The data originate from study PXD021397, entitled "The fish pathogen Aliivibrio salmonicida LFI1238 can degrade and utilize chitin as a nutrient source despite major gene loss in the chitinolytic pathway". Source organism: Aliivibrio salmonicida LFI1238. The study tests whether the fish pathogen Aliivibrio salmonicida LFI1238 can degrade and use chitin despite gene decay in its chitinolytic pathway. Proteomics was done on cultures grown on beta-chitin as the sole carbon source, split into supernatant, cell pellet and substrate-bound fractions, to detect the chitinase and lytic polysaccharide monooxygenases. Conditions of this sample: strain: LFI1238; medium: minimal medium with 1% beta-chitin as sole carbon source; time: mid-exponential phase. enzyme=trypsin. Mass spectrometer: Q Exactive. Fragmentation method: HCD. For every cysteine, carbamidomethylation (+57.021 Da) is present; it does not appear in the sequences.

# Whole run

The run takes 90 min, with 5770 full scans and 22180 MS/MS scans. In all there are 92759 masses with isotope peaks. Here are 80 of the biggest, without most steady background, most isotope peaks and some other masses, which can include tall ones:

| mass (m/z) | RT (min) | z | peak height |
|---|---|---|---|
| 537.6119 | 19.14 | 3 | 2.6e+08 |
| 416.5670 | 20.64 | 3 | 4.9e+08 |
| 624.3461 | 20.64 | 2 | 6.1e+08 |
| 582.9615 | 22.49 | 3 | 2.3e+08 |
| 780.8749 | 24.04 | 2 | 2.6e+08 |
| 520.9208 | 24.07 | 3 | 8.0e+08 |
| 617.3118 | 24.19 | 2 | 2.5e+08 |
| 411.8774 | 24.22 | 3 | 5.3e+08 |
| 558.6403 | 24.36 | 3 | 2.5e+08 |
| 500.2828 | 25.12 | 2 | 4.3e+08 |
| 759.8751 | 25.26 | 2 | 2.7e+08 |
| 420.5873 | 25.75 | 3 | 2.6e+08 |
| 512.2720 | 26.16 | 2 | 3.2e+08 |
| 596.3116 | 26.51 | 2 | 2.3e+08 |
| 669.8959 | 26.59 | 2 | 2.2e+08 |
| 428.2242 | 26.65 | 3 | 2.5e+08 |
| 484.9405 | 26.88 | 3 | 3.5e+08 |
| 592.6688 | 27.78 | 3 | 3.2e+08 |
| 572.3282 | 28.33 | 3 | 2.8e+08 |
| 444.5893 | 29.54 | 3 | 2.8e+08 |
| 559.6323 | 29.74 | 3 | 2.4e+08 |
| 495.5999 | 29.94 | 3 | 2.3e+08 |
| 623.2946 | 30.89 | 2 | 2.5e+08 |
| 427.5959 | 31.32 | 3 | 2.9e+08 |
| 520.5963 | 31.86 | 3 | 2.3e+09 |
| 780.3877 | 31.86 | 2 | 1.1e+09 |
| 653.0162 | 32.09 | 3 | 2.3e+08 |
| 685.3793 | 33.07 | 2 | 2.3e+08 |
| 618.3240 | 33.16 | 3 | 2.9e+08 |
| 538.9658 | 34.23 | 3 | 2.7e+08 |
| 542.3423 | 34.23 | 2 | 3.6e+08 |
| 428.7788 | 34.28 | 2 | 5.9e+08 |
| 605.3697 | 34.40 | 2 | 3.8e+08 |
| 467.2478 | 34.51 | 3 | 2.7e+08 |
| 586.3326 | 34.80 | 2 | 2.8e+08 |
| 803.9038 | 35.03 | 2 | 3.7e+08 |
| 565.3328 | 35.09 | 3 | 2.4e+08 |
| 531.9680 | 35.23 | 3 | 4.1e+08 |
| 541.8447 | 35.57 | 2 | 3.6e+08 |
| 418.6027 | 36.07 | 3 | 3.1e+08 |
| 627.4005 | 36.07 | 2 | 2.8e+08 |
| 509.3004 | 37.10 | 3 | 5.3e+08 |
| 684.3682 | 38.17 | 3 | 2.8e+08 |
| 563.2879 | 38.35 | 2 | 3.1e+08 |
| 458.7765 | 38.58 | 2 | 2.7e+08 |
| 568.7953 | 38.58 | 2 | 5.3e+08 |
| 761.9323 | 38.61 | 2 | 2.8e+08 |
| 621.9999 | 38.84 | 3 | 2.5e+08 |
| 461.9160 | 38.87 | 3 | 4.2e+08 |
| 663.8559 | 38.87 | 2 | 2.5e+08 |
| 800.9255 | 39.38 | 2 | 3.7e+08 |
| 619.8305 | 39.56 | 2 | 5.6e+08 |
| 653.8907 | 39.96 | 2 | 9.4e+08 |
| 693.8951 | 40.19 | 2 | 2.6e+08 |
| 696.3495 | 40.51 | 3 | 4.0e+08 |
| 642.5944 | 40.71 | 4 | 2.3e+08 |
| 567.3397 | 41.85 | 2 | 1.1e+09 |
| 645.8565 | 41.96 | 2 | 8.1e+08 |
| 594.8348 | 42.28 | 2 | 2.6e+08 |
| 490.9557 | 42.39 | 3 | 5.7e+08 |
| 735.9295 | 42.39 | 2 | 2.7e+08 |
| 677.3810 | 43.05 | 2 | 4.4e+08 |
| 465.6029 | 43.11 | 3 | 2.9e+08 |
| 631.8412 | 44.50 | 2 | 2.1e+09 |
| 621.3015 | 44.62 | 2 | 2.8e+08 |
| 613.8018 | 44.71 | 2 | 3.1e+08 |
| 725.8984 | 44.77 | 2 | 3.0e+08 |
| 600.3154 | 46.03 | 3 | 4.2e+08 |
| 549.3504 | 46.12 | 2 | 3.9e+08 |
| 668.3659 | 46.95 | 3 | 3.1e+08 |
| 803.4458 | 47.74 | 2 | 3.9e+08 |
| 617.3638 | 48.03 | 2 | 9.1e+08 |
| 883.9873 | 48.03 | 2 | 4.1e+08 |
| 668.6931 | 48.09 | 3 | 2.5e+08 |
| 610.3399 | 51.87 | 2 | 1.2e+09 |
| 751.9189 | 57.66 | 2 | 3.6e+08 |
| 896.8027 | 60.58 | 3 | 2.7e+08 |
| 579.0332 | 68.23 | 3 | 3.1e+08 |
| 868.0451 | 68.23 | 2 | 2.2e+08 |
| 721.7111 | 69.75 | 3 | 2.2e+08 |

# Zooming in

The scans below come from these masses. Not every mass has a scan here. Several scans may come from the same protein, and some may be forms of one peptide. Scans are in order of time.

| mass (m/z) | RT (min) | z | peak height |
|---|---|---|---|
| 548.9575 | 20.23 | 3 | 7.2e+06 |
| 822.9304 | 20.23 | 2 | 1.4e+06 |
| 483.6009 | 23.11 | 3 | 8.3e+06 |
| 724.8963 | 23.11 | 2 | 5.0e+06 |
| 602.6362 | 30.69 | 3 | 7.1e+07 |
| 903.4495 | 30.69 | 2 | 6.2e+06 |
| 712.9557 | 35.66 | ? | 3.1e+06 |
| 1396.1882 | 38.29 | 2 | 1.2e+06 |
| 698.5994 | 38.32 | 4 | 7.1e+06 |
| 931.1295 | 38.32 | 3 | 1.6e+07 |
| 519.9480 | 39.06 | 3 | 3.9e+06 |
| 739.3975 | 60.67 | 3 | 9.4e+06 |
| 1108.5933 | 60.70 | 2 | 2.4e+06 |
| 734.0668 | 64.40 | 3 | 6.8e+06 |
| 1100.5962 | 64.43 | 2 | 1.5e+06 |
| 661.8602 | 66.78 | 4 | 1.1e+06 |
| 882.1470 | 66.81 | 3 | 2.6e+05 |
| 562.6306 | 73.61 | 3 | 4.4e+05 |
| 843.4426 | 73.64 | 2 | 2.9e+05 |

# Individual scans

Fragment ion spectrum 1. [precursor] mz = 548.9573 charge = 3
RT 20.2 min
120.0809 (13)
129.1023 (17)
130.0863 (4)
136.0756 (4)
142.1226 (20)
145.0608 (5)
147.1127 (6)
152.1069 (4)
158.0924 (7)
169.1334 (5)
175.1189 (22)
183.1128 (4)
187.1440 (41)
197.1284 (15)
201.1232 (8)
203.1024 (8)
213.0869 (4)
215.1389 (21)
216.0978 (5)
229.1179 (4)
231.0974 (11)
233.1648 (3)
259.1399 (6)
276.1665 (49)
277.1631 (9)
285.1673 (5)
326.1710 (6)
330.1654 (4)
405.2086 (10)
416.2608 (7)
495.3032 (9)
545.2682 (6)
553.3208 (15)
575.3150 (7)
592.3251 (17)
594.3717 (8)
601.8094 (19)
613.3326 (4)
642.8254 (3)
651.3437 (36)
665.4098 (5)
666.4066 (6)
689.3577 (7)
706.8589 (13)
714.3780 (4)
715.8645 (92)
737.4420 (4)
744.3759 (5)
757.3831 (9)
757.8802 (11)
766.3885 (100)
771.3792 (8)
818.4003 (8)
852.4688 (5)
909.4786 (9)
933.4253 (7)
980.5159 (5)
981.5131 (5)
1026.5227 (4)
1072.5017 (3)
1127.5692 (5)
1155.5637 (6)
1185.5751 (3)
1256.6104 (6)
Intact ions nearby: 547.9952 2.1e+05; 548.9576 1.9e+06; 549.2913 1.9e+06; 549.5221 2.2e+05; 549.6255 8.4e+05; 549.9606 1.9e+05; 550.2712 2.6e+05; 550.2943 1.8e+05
What each peak is:
y13^2+: 766.39
y12^2+: 715.86
y2: 276.17
a2: 187.14
y11^2+: 651.34
y1: 175.12
b2: 215.14
y10^2+: 601.81
b2-H2O: 197.13
y12-H2O^2+: 706.86
int(TE): 231.10
y13-NH3^2+: 757.88
y3: 405.21
y13-H2O^2+: 757.38
y7: 818.40
int(TE-CO): 203.10
int(EV-CO): 201.12
y6: 689.36
y8: 933.43
y5: 575.32
y1-NH3: 158.09
b3-H2O: 326.17
y2-NH3: 259.14
y9^2+: 545.27
b10: 1127.57
int(TEV): 330.17
int(EV): 229.12
int(TE-H2O): 213.09
y9-NH3: 1072.50
y11-NH3^2+: 642.83
y10-NH3: 1185.58
Sequence: ITEVLRDENGIETR
Match probability: 99%
Protein: DNA-directed RNA polymerase subunit beta' (rpoC, B6ENR2)
Apparently also in the isolation window: RQPLVAEDAIHQIR (3+), giving b2 285.17, y3 416.26, b4 495.30, y4 553.32, b5 594.37, b6 665.41, y5 666.41, y6 737.44, y7 852.47, b8 909.48, b9 980.52, y8 981.51

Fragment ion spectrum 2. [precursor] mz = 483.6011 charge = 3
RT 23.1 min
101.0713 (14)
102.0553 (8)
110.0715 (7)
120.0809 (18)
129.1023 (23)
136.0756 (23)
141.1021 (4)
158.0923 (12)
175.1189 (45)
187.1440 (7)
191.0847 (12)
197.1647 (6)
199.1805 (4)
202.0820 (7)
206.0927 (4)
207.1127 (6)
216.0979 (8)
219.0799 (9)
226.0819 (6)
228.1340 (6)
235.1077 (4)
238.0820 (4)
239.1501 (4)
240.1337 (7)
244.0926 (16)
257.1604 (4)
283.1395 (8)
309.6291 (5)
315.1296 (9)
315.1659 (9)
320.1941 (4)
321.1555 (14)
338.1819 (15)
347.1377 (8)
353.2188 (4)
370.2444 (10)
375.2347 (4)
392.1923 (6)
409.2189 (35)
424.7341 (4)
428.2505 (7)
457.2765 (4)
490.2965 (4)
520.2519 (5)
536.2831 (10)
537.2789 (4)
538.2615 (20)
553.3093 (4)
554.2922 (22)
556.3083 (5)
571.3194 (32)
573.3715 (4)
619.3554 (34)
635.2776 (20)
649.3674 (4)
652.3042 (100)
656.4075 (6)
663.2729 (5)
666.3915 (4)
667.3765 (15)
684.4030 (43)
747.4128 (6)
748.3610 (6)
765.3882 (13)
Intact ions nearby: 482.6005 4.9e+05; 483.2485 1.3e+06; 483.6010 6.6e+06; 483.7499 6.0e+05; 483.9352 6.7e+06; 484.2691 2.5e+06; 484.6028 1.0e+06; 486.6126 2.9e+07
What each peak is:
y5: 652.30
y1: 175.12
b6: 684.40
y3: 409.22
b5: 571.32
imm Y: 136.08
b5-NH3: 554.29
y5-NH3: 635.28
y4: 538.26
b2-H2O^2+: 120.08
int(NE): 244.09
y2: 338.18
b6-NH3: 667.38
y2-NH3: 321.16
imm Q: 101.07
y6: 765.39
y1-NH3: 158.09
b3: 370.24
int(ISN): 315.17
int(NEA): 315.13
int(NE-CO): 216.10
imm E: 102.06
int(SN): 202.08
b2-NH3: 240.13
int(ISNL): 428.25
y6-NH3: 748.36
int(NL): 228.13
int(AY-CO): 207.11
y3-NH3: 392.19
int(NE-H2O): 226.08
a6: 656.41
b10^2+: 556.31
y4-H2O: 520.25
b5-H2O: 553.31
b6-H2O: 666.39
b2: 257.16
int(AY): 235.11
b3-NH3: 353.22
b4: 457.28
b2-H2O: 239.15
Sequence: KQISNLLNEAYR
Match probability: 99%
Protein: DNA-directed RNA polymerase subunit beta' (rpoC, B6ENR2)
Apparently also in the isolation window: M(ox)AQPFSLR (2+), giving b2 219.08, b3 347.14, y3 375.23, y5 619.36, y6 747.41

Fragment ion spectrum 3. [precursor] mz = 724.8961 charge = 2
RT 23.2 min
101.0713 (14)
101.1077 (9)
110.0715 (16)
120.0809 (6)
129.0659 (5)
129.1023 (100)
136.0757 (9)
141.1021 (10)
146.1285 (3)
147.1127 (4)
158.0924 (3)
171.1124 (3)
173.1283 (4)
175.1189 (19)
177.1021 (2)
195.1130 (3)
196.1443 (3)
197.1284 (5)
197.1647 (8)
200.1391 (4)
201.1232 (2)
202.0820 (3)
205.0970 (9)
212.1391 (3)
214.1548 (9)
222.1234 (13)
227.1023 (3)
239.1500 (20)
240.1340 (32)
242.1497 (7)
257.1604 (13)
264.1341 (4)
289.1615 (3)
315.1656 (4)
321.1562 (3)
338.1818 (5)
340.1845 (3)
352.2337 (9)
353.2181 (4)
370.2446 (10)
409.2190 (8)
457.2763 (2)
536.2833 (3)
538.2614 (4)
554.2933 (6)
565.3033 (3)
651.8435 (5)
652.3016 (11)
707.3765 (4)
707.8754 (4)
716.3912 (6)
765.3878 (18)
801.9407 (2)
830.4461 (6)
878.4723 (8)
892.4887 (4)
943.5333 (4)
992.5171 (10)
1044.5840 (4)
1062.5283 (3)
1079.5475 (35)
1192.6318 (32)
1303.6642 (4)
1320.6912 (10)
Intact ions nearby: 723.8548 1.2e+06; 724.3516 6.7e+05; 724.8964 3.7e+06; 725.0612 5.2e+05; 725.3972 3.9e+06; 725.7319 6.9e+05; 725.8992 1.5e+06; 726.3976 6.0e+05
The same neutral mass as scan 2, in a different charge state and at about the same time. Shared peaks include scan 2's b3, b4, y1, y2, y3, y4, y5 and y6.
What each peak is:
y9: 1079.55
y10: 1192.63
b2-NH3: 240.13
b2-H2O: 239.15
y1: 175.12
y6: 765.39
imm Q: 101.07
b2: 257.16
y5: 652.30
b3: 370.24
y11: 1320.69
y8: 992.52
a1: 101.11
b3-H2O: 352.23
int(QI-CO): 214.15
imm Y: 136.08
y3: 409.22
y7: 878.47
int(QI): 242.15
b5-NH3: 554.29
y11-H2O^2+: 651.84
y2: 338.18
int(IS-CO): 173.13
b3-NH3: 353.22
y11-NH3: 1303.66
int(ISN): 315.17
y4: 538.26
int(SN): 202.08
y1-NH3: 158.09
y2-NH3: 321.16
y9-NH3: 1062.53
int(IS): 201.12
b4: 457.28
Sequence: KQISNLLNEAYR
Match probability: 99%
Protein: DNA-directed RNA polymerase subunit beta' (rpoC, B6ENR2)

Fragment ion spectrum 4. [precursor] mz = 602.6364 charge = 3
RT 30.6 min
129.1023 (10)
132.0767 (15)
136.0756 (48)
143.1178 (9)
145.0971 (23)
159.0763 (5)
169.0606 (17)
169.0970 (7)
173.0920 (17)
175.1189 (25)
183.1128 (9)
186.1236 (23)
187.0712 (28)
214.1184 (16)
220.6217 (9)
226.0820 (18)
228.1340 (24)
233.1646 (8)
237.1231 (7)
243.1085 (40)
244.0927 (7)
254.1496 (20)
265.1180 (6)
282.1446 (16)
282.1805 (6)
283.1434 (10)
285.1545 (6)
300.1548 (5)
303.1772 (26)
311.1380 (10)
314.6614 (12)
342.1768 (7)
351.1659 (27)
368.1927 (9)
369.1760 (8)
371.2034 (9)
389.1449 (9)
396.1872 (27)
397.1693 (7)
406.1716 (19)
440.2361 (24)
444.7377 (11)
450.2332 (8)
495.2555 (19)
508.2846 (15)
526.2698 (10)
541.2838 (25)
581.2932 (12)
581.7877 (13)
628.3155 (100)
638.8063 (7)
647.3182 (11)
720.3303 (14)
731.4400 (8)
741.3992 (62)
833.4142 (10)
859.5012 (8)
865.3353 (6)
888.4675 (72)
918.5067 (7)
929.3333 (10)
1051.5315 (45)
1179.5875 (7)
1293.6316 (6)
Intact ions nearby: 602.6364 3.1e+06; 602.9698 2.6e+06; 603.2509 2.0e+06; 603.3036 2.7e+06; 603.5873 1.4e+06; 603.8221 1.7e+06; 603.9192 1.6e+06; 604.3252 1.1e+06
What each peak is:
y6: 628.32
y8: 888.47
y7: 741.40
imm Y: 136.08
y9: 1051.53
int(NQ): 243.11
b2: 187.07
b4-H2O: 396.19
y3: 303.18
y1: 175.12
y5: 541.28
y4: 440.24
int(LN): 228.13
int(NV-CO): 186.12
b5-H2O: 495.26
int(NQY): 406.17
b2-H2O: 169.06
int(NV): 214.12
b3-H2O: 282.14
y10-NH3^2+: 581.79
y6^2+: 314.66
y10-H2O^2+: 581.29
y11^2+: 647.32
y8^2+: 444.74
y9^2+: 526.27
int(YF): 311.14
int(YF-CO): 283.14
y4^2+: 220.62
y7^2+: 371.20
b4-NH3: 397.17
y10: 1179.59
y11-NH3^2+: 638.81
int(VNQ): 342.18
y11: 1293.63
int(GLN): 285.15
a2: 159.08
b3: 300.15
Sequence: EGLNVNQYFISTHGAR
Match probability: 99%
Protein: DNA-directed RNA polymerase subunit beta' (rpoC, B6ENR2)

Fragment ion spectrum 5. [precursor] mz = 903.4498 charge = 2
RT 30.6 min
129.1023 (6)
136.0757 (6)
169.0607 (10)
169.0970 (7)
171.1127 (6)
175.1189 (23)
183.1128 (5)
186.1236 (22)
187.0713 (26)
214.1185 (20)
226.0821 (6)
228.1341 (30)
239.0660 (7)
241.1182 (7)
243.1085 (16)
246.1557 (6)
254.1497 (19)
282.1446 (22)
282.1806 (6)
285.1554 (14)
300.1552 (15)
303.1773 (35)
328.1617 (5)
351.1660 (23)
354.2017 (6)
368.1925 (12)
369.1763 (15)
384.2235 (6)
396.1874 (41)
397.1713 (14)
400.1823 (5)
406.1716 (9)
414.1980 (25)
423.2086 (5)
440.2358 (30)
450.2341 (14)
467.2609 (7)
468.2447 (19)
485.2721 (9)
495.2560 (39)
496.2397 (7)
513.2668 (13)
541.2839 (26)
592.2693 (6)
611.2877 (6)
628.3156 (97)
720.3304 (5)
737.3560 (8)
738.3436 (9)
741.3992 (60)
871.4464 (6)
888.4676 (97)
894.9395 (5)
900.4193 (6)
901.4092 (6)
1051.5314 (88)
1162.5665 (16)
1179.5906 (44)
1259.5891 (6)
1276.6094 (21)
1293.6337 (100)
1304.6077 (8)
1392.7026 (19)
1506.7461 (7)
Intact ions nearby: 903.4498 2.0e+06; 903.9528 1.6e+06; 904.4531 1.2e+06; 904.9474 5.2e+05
Same neutral mass as scan 4, in a different charge state and at about the same time. Shared peaks include scan 4's y4, y5, y6, y7, y8, y9, y10 and y11.
What each peak is:
y11: 1293.63
y6: 628.32
y8: 888.47
y9: 1051.53
y7: 741.40
y10: 1179.59
b4-H2O: 396.19
b5-H2O: 495.26
y3: 303.18
int(LN): 228.13
y4: 440.24
b2: 187.07
y5: 541.28
b4: 414.20
y1: 175.12
b3-H2O: 282.14
int(NV-CO): 186.12
y11-NH3: 1276.61
int(NV): 214.12
y12: 1392.70
y10-NH3: 1162.57
int(NQ): 243.11
b3: 300.16
b4-NH3: 397.17
int(GLN): 285.16
b5: 513.27
b2-H2O: 169.06
int(NQY): 406.17
a5: 485.27
b7-NH3: 738.34
b7-H2O: 737.36
b5-NH3: 496.24
y13: 1506.75
imm Y: 136.08
y6-NH3: 611.29
b8-H2O: 900.42
y8-NH3: 871.45
int(GL): 171.11
y2: 246.16
int(GLNV): 384.22
b8-NH3: 901.41
y4-NH3: 423.21
int(NVN): 328.16
precursor-NH3^2+: 894.94
Sequence: EGLNVNQYFISTHGAR
Match probability: 99%
Protein: DNA-directed RNA polymerase subunit beta' (rpoC, B6ENR2)

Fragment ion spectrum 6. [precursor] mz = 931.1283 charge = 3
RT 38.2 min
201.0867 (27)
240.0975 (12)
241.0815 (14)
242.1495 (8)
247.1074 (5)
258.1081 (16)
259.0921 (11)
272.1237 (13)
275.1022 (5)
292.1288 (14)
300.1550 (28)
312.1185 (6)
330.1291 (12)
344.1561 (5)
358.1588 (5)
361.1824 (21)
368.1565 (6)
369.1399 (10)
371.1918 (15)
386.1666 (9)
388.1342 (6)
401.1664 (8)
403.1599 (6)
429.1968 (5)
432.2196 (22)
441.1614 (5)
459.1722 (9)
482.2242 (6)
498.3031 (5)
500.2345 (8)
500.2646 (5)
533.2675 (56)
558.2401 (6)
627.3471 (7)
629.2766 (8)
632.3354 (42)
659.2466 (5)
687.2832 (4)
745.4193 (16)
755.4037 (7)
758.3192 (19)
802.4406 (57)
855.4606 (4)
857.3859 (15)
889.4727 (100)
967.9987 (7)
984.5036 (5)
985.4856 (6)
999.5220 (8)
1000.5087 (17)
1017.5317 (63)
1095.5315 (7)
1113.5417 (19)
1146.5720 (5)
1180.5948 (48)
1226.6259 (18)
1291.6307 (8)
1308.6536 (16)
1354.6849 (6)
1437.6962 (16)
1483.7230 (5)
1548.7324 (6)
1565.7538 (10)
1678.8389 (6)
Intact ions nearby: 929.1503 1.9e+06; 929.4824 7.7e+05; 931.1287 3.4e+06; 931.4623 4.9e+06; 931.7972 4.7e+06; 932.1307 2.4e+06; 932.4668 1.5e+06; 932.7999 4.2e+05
What each peak is:
y9: 889.47
y10: 1017.53
y8: 802.44
y5: 533.27
y11: 1180.59
y6: 632.34
b3: 300.16
int(AE): 201.09
y4: 432.22
y3: 361.18
b7: 758.32
b10: 1113.54
b11: 1226.63
y10-NH3: 1000.51
y12: 1308.65
int(QE): 258.11
y7: 745.42
y13: 1437.70
b8: 857.39
b4: 371.19
int(EE-H2O): 241.08
int(QY): 292.13
int(AEA): 272.12
int(QE-H2O): 240.10
int(EAE): 330.13
int(EE): 259.09
y14: 1565.75
int(QEQ): 386.17
int(EAEE): 459.17
b5: 500.23
y10-H2O: 999.52
y12-NH3: 1291.63
int(AEAE): 401.17
int(QI): 242.15
b6: 629.28
b10-H2O: 1095.53
y17^2+: 968.00
int(EAE-H2O): 312.12
b12: 1354.68
y15: 1678.84
int(EEE): 388.13
int(QEQ-H2O): 368.16
y14-NH3: 1548.73
b5-H2O: 482.22
b9: 985.49
y10-H2O^2+: 500.26
int(KQIQ): 498.30
y20^2+: 1146.57
b13: 1483.72
int(EEV): 358.16
y3-NH3: 344.16
Sequence: VAEAEEEVKQIQEQYQSGLVTAGER
Match probability: 99%
Protein: DNA-directed RNA polymerase subunit beta' (rpoC, B6ENR2)

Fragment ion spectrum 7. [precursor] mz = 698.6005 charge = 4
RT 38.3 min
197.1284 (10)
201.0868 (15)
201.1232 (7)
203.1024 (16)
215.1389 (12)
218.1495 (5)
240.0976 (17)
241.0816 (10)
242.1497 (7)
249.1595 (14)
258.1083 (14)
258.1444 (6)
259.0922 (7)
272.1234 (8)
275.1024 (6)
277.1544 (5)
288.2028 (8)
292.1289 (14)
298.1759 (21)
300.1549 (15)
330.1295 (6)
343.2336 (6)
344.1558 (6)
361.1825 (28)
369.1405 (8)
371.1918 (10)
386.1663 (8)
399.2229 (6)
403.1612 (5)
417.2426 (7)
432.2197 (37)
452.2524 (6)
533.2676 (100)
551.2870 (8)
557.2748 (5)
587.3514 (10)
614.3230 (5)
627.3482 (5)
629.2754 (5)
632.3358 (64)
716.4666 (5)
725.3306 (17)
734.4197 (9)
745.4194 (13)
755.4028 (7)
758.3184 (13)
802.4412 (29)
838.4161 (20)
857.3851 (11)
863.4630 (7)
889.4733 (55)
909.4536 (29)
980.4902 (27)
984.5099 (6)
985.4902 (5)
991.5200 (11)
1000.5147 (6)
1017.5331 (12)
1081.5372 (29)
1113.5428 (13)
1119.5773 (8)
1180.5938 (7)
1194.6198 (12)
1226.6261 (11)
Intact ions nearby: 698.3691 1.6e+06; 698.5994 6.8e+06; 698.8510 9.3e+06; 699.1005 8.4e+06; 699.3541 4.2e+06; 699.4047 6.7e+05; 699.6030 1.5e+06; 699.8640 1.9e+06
Same neutral mass as scan 6, in a different charge state and at about the same time. Shared peaks include scan 6's y4, y5, y6, y7, y8, y9, y10 and y11.
What each peak is:
y5: 533.27
y6: 632.34
y9: 889.47
y4: 432.22
y8: 802.44
y3: 361.18
int(QE-H2O): 240.10
b3: 300.15
int(AE): 201.09
int(QE): 258.11
int(QY): 292.13
b10: 1113.54
b7: 758.32
y7: 745.42
y10: 1017.53
b8: 857.39
b11: 1226.63
b4: 371.19
int(EE-H2O): 241.08
int(QEQ): 386.17
int(AEA): 272.12
int(QI): 242.15
int(VT): 201.12
y11: 1180.59
int(EE): 259.09
y3-NH3: 344.16
int(SGL): 258.14
int(EAE): 330.13
b9: 985.49
b6: 629.28
y6-H2O: 614.32
b10^2+: 557.27
Sequence: VAEAEEEVKQIQEQYQSGLVTAGER
Match probability: 99%
Protein: DNA-directed RNA polymerase subunit beta' (rpoC, B6ENR2)

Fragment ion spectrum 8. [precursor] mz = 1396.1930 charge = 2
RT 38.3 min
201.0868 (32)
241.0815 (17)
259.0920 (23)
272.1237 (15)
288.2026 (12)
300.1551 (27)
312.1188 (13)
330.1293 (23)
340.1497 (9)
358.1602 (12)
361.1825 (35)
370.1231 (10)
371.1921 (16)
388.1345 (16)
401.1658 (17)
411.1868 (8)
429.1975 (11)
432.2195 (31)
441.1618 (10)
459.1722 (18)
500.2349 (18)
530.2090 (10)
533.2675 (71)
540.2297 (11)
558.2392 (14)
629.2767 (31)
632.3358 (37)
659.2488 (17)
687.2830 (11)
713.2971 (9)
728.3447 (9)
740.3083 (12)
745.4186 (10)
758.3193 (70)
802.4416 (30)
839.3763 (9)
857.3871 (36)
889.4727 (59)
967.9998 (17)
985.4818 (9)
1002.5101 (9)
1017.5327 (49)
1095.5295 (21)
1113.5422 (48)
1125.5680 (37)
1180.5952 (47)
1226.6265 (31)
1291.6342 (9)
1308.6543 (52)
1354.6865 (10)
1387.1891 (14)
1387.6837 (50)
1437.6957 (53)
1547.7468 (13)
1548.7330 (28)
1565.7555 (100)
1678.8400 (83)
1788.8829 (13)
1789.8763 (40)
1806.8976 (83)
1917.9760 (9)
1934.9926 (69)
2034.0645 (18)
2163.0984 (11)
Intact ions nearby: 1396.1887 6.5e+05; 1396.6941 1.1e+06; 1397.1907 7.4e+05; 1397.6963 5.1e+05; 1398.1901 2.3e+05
The same neutral mass as scan 7, at another charge and at about the same time. Shared peaks include scan 7's y4, y5, y6, y7, y8, y9, y10 and y11.
What each peak is:
y14: 1565.76
y16: 1806.90
y15: 1678.84
y5: 533.27
b7: 758.32
y17: 1934.99
y9: 889.47
y13: 1437.70
y12: 1308.65
precursor-NH3^2+: 1387.68
y10: 1017.53
b10: 1113.54
y11: 1180.60
y16-NH3: 1789.88
y6: 632.34
b8: 857.39
y3: 361.18
int(AE): 201.09
b6: 629.28
y4: 432.22
b11: 1226.63
y8: 802.44
y14-NH3: 1548.73
b3: 300.16
int(EAE): 330.13
int(EE): 259.09
b10-H2O: 1095.53
int(EAEE): 459.17
b5: 500.23
y18: 2034.06
int(AEAE): 401.17
int(EE-H2O): 241.08
y17^2+: 968.00
b4: 371.19
int(EEE): 388.13
int(AEA): 272.12
precursor-H2O^2+: 1387.19
y14-H2O: 1547.75
y16-H2O: 1788.88
int(EAE-H2O): 312.12
int(EEV): 358.16
b7-H2O: 740.31
y19: 2163.10
int(EEE-H2O): 370.12
b12: 1354.69
y7: 745.42
b9: 985.48
y17-NH3: 1917.98
b8-H2O: 839.38
int(EEV-H2O): 340.15
y12-NH3: 1291.63
Sequence: VAEAEEEVKQIQEQYQSGLVTAGER
Match probability: 99%
Protein: DNA-directed RNA polymerase subunit beta' (rpoC, B6ENR2)

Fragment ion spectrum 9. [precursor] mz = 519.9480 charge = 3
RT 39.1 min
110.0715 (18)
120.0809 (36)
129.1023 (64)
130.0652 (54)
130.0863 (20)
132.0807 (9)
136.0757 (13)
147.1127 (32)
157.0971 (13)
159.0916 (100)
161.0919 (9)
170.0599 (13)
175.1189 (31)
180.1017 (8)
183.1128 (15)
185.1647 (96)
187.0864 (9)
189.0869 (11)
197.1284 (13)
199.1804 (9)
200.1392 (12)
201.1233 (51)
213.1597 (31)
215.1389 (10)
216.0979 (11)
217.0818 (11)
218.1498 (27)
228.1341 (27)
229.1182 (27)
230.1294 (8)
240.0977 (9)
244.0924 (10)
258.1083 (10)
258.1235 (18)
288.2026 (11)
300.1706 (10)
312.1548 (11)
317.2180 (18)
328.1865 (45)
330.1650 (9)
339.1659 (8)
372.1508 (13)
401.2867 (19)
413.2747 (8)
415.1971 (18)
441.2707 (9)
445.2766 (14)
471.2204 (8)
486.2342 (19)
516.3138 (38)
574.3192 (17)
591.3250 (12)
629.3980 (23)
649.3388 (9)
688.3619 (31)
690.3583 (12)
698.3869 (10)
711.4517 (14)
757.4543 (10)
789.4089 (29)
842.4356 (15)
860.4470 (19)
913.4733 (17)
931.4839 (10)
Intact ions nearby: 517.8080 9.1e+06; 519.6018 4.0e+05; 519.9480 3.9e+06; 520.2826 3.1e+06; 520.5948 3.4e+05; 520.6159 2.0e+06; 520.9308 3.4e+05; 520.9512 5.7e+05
What each peak is:
imm W: 159.09
a2: 185.16
y1-H2O: 129.10
y2-NH3: 201.12
b3: 328.19
y1: 147.11
b2: 213.16
y6: 688.36
y7: 789.41
int(QV): 228.13
int(ID): 229.12
y2: 218.15
y1-NH3: 130.09
int(DIWA): 486.23
y8: 860.45
int(DIW): 415.20
y3: 317.22
int(WA): 258.12
y5: 574.32
y9-H2O: 913.47
y8-H2O: 842.44
y4: 445.28
int(NEQ): 372.15
y2-H2O: 200.14
int(TN): 216.10
int(EQ): 258.11
int(NE): 244.09
y9: 931.48
int(IW): 300.17
b6: 698.39
int(EQ-H2O): 240.10
b4: 441.27
a4: 413.27
int(WA-CO): 230.13
int(NEQV): 471.22
Sequence: VIDIWAATNEQVAK
Match probability: 99%
Protein: DNA-directed RNA polymerase subunit beta' (rpoC, B6ENR2)

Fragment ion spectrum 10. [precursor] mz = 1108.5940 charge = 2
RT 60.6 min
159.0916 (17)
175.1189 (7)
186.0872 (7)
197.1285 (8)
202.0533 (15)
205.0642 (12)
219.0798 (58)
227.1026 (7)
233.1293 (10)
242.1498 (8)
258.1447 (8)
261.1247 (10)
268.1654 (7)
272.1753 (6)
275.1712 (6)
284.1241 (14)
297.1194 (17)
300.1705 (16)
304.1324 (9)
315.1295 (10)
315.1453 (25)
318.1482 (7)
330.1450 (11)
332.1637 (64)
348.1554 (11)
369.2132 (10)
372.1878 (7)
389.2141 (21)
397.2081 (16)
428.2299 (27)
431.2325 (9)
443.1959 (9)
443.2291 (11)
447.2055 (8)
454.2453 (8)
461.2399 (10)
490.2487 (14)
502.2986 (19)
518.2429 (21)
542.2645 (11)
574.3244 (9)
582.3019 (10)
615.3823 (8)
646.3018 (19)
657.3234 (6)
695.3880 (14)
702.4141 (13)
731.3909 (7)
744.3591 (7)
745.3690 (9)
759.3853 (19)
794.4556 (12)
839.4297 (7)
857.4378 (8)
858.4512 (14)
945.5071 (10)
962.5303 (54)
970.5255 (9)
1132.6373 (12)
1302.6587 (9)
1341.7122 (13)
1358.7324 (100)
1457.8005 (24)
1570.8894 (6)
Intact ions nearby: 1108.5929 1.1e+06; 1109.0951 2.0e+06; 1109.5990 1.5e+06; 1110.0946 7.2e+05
What each peak is:
y12: 1358.73
b3: 332.16
b2: 219.08
y8: 962.53
int(LWQ): 428.23
int(WQ): 315.15
y13: 1457.80
b4: 518.24
y3: 389.21
y4: 502.30
b5: 646.30
b6: 759.39
imm W: 159.09
int(LW): 300.17
int(PEGL): 397.21
b6-CH4SO: 695.39
a4: 490.25
b7: 858.45
int(PEG): 284.12
y6: 702.41
y12-NH3: 1341.71
b7-CH4SO: 794.46
y10: 1132.64
int(PYS): 348.16
int(PYS-H2O): 330.15
int(M(ox)L): 261.12
b5-CH4SO: 582.30
y8-NH3: 945.51
int(LPYS): 461.24
int(PYSII): 574.32
b4-CH4SO: 454.25
int(QI): 242.15
y5: 615.38
y2-NH3: 258.14
int(VP): 197.13
int(M(ox)LW): 447.21
a6: 731.39
b3-CH4SO: 268.17
int(PE): 227.10
y3-NH3: 372.19
int(PEGLPY): 657.32
int(LW-CO): 272.18
y2: 275.17
y14: 1570.89
Sequence: AM(ox)LWQIVPEGLPYSIINQK
Match probability: 99%
Protein: DNA-directed RNA polymerase subunit beta' (rpoC, B6ENR2)

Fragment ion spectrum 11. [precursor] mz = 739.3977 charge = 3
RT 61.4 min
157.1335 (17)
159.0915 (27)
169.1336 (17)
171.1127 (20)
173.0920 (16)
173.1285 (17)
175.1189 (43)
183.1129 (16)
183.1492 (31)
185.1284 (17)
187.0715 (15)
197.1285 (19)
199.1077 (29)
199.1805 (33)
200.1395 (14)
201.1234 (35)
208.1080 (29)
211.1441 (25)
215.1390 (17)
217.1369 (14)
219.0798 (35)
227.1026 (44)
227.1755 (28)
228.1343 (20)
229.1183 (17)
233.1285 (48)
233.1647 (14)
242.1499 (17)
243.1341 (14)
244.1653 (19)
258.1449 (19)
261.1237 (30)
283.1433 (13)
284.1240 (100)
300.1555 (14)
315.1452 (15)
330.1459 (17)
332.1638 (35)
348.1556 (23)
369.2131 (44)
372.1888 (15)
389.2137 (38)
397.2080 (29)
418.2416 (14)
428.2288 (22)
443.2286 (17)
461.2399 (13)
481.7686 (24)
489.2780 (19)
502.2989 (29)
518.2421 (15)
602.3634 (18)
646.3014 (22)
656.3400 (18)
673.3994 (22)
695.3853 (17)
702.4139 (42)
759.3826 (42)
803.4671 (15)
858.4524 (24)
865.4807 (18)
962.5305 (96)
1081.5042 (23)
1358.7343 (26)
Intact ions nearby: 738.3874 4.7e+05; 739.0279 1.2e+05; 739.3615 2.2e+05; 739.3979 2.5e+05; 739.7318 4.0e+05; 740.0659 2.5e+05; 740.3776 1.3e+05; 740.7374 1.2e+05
The same neutral mass as scan 10, in a different charge state. Shared peaks include that scan's b5, b6, b7, y3, y4, y6, y8 and y12.
What each peak is:
int(PEG): 284.12
y8: 962.53
b6: 759.38
y6: 702.41
y3: 389.21
b2: 219.08
b3: 332.16
int(PEGL): 397.21
y4: 502.30
imm W: 159.09
y12: 1358.73
y8^2+: 481.77
b7: 858.45
int(PYS): 348.16
int(LWQ): 428.23
b5: 646.30
y2-NH3: 258.14
y7: 865.48
b6-CH4SO: 695.39
int(PYS-H2O): 330.15
y3-NH3: 372.19
b4: 518.24
int(EGL): 300.16
int(LPYS): 461.24
Sequence: AM(ox)LWQIVPEGLPYSIINQK
Match probability: 99%
Protein: DNA-directed RNA polymerase subunit beta' (rpoC, B6ENR2)

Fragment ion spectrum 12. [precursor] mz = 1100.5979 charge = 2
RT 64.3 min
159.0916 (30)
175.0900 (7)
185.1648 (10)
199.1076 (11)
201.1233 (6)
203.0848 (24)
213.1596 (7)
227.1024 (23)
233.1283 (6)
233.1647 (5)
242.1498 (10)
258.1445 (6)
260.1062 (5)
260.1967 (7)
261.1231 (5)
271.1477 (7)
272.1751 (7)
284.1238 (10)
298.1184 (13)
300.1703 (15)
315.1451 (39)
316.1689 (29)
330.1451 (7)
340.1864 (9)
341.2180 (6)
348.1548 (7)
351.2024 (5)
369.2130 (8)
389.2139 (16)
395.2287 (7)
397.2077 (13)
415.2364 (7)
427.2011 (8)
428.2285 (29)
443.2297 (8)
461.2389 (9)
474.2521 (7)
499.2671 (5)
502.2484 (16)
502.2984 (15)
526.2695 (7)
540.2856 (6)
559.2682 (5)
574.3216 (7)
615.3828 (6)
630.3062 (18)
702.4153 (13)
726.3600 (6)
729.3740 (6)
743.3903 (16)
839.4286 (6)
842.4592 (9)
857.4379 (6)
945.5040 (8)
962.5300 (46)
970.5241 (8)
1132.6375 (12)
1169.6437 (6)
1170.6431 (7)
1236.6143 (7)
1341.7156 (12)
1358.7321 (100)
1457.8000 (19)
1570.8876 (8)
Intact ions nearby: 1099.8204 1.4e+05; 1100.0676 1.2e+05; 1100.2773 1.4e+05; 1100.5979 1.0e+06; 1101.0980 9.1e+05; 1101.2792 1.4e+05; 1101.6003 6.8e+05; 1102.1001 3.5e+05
Relative to scan 11, this peptide measures about 15.99 Da lighter. Recurring here: that scan's y3, y4, y6, y8 and y12. Shifted by that mass: that scan's b2 to 203.08, b3 to 316.17, b4 to 502.25, b5 to 630.31, b6 to 743.39.
What each peak is:
y12: 1358.73
y8: 962.53
int(WQ): 315.15
imm W: 159.09
int(LWQ): 428.23
b3: 316.17
b2: 203.08
int(PE): 227.10
y13: 1457.80
b5: 630.31
y3: 389.21
b6: 743.39
b4: 502.25
y4: 502.30
int(LW): 300.17
int(PEGL): 397.21
y6: 702.42
y12-NH3: 1341.72
y10: 1132.64
int(PE-CO): 199.11
int(IV-CO): 185.16
int(QI): 242.15
int(PEG): 284.12
int(LPYS): 461.24
b7: 842.46
y8-NH3: 945.50
y14: 1570.89
a2: 175.09
int(PYS): 348.15
int(IV): 213.16
int(LW-CO): 272.18
int(PYS-H2O): 330.15
a4: 474.25
int(PYSII): 574.32
int(PY-CO): 233.13
b6-NH3: 726.36
y5: 615.38
int(SI): 201.12
y2-NH3: 258.14
int(QIV): 341.22
int(MLWQ): 559.27
int(PY): 261.12
Sequence: AMLWQIVPEGLPYSIINQK
Match probability: 99%
Protein: DNA-directed RNA polymerase subunit beta' (rpoC, B6ENR2)

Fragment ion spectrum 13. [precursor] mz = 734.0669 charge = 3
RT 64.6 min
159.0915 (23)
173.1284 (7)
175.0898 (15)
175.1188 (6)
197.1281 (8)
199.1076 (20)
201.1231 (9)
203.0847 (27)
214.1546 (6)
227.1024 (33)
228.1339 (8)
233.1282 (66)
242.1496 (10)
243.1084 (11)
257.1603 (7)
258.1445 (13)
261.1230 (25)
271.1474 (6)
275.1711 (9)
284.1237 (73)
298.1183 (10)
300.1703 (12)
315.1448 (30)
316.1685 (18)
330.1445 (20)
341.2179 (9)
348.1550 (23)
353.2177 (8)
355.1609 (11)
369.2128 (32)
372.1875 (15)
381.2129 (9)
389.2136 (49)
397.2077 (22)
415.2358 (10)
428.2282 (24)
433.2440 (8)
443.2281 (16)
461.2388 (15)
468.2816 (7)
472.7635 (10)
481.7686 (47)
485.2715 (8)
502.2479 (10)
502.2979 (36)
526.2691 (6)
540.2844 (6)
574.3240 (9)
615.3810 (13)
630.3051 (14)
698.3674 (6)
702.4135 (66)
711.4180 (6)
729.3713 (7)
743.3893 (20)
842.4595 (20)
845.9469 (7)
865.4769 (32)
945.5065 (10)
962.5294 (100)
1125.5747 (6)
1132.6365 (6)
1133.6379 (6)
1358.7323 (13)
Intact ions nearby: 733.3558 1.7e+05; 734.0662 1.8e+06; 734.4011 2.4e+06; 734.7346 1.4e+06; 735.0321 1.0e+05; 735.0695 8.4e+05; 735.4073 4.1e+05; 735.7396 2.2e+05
The same neutral mass as scan 12, in a different charge state and at about the same time. Shared peaks include scan 12's b7, y3, y4, y5, y6, y8, y10 and y12.
What each peak is:
y8: 962.53
int(PEG): 284.12
int(PY-CO): 233.13
y6: 702.41
y3: 389.21
y8^2+: 481.77
y4: 502.30
int(PE): 227.10
y7: 865.48
int(WQ): 315.14
b2: 203.08
int(PY): 261.12
int(LWQ): 428.23
imm W: 159.09
int(PYS): 348.16
int(PEGL): 397.21
int(PYS-H2O): 330.14
b7: 842.46
b6: 743.39
int(PE-CO): 199.11
b3: 316.17
y3-NH3: 372.19
a2: 175.09
int(LPYS): 461.24
b5: 630.31
y2-NH3: 258.14
y5: 615.38
y12: 1358.73
int(LW): 300.17
int(NQ): 243.11
b4: 502.25
y8-NH3: 945.51
int(QI): 242.15
y8-H2O^2+: 472.76
int(PYSII): 574.32
y2: 275.17
int(QIV): 341.22
int(SI): 201.12
int(IN): 228.13
int(VP): 197.13
y7^2+: 433.24
y4-NH3: 485.27
y2-H2O: 257.16
int(SI-CO): 173.13
b10: 1125.57
y10 13C: 1133.64
y10: 1132.64
int(QI-CO): 214.15
Sequence: AMLWQIVPEGLPYSIINQK
Match probability: 99%
Protein: DNA-directed RNA polymerase subunit beta' (rpoC, B6ENR2)

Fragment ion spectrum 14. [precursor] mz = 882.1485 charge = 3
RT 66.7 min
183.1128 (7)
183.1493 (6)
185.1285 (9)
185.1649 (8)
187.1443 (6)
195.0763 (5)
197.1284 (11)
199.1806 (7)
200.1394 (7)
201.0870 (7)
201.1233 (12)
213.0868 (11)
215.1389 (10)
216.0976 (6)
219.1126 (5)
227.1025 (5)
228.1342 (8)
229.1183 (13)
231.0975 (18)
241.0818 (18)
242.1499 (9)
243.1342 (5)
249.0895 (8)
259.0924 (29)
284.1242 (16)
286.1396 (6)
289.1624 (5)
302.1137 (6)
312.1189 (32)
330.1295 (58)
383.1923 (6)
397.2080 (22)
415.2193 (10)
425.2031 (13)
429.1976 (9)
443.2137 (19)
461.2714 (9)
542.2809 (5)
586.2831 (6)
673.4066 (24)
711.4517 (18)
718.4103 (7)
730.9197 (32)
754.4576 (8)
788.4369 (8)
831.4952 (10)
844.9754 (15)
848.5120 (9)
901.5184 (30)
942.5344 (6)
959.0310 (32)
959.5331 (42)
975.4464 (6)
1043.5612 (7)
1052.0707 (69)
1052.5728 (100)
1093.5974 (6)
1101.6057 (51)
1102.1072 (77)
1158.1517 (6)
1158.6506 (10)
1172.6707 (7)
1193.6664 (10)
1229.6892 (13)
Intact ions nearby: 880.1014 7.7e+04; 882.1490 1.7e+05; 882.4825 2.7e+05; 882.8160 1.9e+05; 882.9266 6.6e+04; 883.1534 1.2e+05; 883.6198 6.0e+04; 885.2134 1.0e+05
What each peak is:
y17^2+ 13C: 1052.57
y18^2+ 13C: 1102.11
y17^2+: 1052.07
b3: 330.13
y18^2+: 1101.61
y16^2+ 13C: 959.53
b3-H2O: 312.12
y16^2+: 959.03
y12^2+: 730.92
y15^2+: 901.52
b2: 259.09
y11^2+: 673.41
b4: 443.21
y6: 711.45
b2-H2O: 241.08
a2: 231.10
y14^2+: 844.98
b4-H2O: 425.20
int(DI): 229.12
int(DI-CO): 201.12
int(PV): 197.13
y19^2+ 13C: 1158.65
y20^2+: 1193.67
a4: 415.22
y7: 848.51
int(AI): 185.13
y13^2+: 788.44
int(LN): 228.13
int(LN-CO): 200.14
int(EA): 201.09
y17-NH3^2+: 1043.56
y19^2+: 1158.15
int(WD): 302.11
b5: 542.28
y2: 289.16
Sequence: EEAIVWDILDDVIREHPVLLNR
Match probability: 90%
Protein: DNA-directed RNA polymerase subunit beta' (rpoC, B6ENR2)

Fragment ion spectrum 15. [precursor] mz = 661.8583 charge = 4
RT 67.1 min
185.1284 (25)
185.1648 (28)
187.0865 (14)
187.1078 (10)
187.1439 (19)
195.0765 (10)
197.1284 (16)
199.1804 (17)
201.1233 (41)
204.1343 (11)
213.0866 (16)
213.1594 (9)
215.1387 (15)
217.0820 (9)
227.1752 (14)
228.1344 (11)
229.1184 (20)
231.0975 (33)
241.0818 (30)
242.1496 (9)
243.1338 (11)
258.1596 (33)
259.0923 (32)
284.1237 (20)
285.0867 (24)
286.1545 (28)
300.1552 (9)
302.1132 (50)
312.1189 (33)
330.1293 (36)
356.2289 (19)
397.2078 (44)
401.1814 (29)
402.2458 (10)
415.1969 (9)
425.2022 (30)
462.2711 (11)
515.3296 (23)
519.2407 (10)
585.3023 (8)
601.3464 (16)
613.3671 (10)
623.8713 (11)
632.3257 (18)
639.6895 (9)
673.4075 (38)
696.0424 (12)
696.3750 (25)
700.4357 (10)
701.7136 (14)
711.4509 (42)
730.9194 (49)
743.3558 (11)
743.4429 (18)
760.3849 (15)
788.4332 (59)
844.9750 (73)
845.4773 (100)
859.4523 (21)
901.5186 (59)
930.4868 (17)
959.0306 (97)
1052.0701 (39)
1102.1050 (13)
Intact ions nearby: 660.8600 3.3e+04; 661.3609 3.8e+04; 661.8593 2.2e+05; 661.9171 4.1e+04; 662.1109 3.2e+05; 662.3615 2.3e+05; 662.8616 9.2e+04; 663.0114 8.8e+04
The same neutral mass as scan 14, at another charge and at about the same time. Recurring here: that scan's y6, y11^2+, y12^2+, y13^2+, y14^2+, y15^2+, y16^2+ and y17^2+.
What each peak is:
y14^2+ 13C: 845.48
y16^2+: 959.03
y14^2+: 844.98
y13^2+: 788.43
y15^2+: 901.52
int(WD): 302.11
y12^2+: 730.92
y6: 711.45
int(DI-CO): 201.12
y17^2+: 1052.07
y11^2+: 673.41
b3: 330.13
b3-H2O: 312.12
a2: 231.10
int(VW-CO): 258.16
b2: 259.09
b4-H2O: 425.20
b2-H2O: 241.08
int(VWD): 401.18
int(IV-CO): 185.16
int(VW): 286.15
int(AI): 185.13
y4: 515.33
int(DI): 229.12
y6^2+: 356.23
int(IL-CO): 199.18
y15^3+: 601.35
int(PV): 197.13
y17^3+: 701.71
int(IL): 227.18
int(LN): 228.13
y10^2+: 623.87
y3: 402.25
int(WDI): 415.20
int(IV): 213.16
y16^3+: 639.69
Sequence: EEAIVWDILDDVIREHPVLLNR
Match probability: 99%
Protein: DNA-directed RNA polymerase subunit beta' (rpoC, B6ENR2)

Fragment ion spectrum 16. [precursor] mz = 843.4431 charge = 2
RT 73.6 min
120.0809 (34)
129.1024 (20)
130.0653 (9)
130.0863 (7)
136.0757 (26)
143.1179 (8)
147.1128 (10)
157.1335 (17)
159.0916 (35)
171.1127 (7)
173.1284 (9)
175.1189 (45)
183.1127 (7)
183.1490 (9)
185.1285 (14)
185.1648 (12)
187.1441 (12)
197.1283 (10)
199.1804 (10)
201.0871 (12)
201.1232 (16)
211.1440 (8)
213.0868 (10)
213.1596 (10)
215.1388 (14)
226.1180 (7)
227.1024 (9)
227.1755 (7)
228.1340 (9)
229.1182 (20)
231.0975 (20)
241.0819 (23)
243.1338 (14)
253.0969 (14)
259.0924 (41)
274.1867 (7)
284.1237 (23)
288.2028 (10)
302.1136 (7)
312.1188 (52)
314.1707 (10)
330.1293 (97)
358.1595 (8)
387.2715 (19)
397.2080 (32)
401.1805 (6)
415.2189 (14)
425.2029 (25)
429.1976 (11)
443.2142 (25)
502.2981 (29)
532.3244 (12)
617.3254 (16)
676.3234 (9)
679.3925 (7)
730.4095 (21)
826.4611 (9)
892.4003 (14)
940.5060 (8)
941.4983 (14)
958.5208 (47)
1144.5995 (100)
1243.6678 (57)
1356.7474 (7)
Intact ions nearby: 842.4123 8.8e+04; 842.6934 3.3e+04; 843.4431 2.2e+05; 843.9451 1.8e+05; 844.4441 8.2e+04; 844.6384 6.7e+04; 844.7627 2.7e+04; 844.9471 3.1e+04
Against scan 14, this peptide measures about 958.55 Da lighter. Shared peaks include scan 14's b2, b3 and b4.
What each peak is:
y9: 1144.60
b3: 330.13
y10: 1243.67
b3-H2O: 312.12
y8: 958.52
y1: 175.12
b2: 259.09
imm W: 159.09
y4: 502.30
b4: 443.21
b4-H2O: 425.20
b2-H2O: 241.08
y6: 730.41
int(DI): 229.12
a2: 231.10
y3: 387.27
int(AI-CO): 157.13
y5: 617.33
int(DI-CO): 201.12
int(AI): 185.13
a4: 415.22
y8-NH3: 941.50
int(EA): 201.09
int(IV-CO): 185.16
int(IL-CO): 199.18
int(EAI): 314.17
int(IV): 213.16
y2: 288.20
y7-NH3: 826.46
y8-H2O: 940.51
int(IL): 227.18
int(WD): 302.11
y11: 1356.75
int(VWD): 401.18
Sequence: EEAIVWDILDDVIR
Match probability: 99%
Protein: DNA-directed RNA polymerase subunit beta' (rpoC, B6ENR2)

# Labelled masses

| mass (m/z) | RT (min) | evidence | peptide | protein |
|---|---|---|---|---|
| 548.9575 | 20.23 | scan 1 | ITEVLRDENGIETR | rpoC |
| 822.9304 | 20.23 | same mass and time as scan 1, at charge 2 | ITEVLRDENGIETR | rpoC |
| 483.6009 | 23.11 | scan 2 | KQISNLLNEAYR | rpoC |
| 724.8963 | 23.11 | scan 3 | KQISNLLNEAYR | rpoC |
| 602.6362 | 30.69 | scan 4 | EGLNVNQYFISTHGAR | rpoC |
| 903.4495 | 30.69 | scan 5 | EGLNVNQYFISTHGAR | rpoC |
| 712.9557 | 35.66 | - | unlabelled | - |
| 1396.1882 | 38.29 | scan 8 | VAEAEEEVKQIQEQYQSGLVTAGER | rpoC |
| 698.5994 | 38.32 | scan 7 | VAEAEEEVKQIQEQYQSGLVTAGER | rpoC |
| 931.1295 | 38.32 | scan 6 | VAEAEEEVKQIQEQYQSGLVTAGER | rpoC |
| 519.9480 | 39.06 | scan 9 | VIDIWAATNEQVAK | rpoC |
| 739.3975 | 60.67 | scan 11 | AM(ox)LWQIVPEGLPYSIINQK | rpoC |
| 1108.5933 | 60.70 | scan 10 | AM(ox)LWQIVPEGLPYSIINQK | rpoC |
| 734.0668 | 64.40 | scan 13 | AMLWQIVPEGLPYSIINQK | rpoC |
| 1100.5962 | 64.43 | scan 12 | AMLWQIVPEGLPYSIINQK | rpoC |
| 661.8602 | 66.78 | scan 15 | EEAIVWDILDDVIREHPVLLNR | rpoC |
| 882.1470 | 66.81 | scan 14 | EEAIVWDILDDVIREHPVLLNR | rpoC |
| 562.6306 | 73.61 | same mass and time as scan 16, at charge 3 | EEAIVWDILDDVIR | rpoC |
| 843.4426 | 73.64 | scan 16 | EEAIVWDILDDVIR | rpoC |

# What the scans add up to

- Scans 1, 2, 3, 4, 5, 6, 7, 8, 9, 10, 11, 12, 13, 14, 15 and 16: 8 peptides of DNA-directed RNA polymerase subunit beta' (rpoC, B6ENR2). These scans cover residues 404-425, 552-565, 577-595, 599-610, 654-678, 682-695 and 765-780 of its 1401 residues.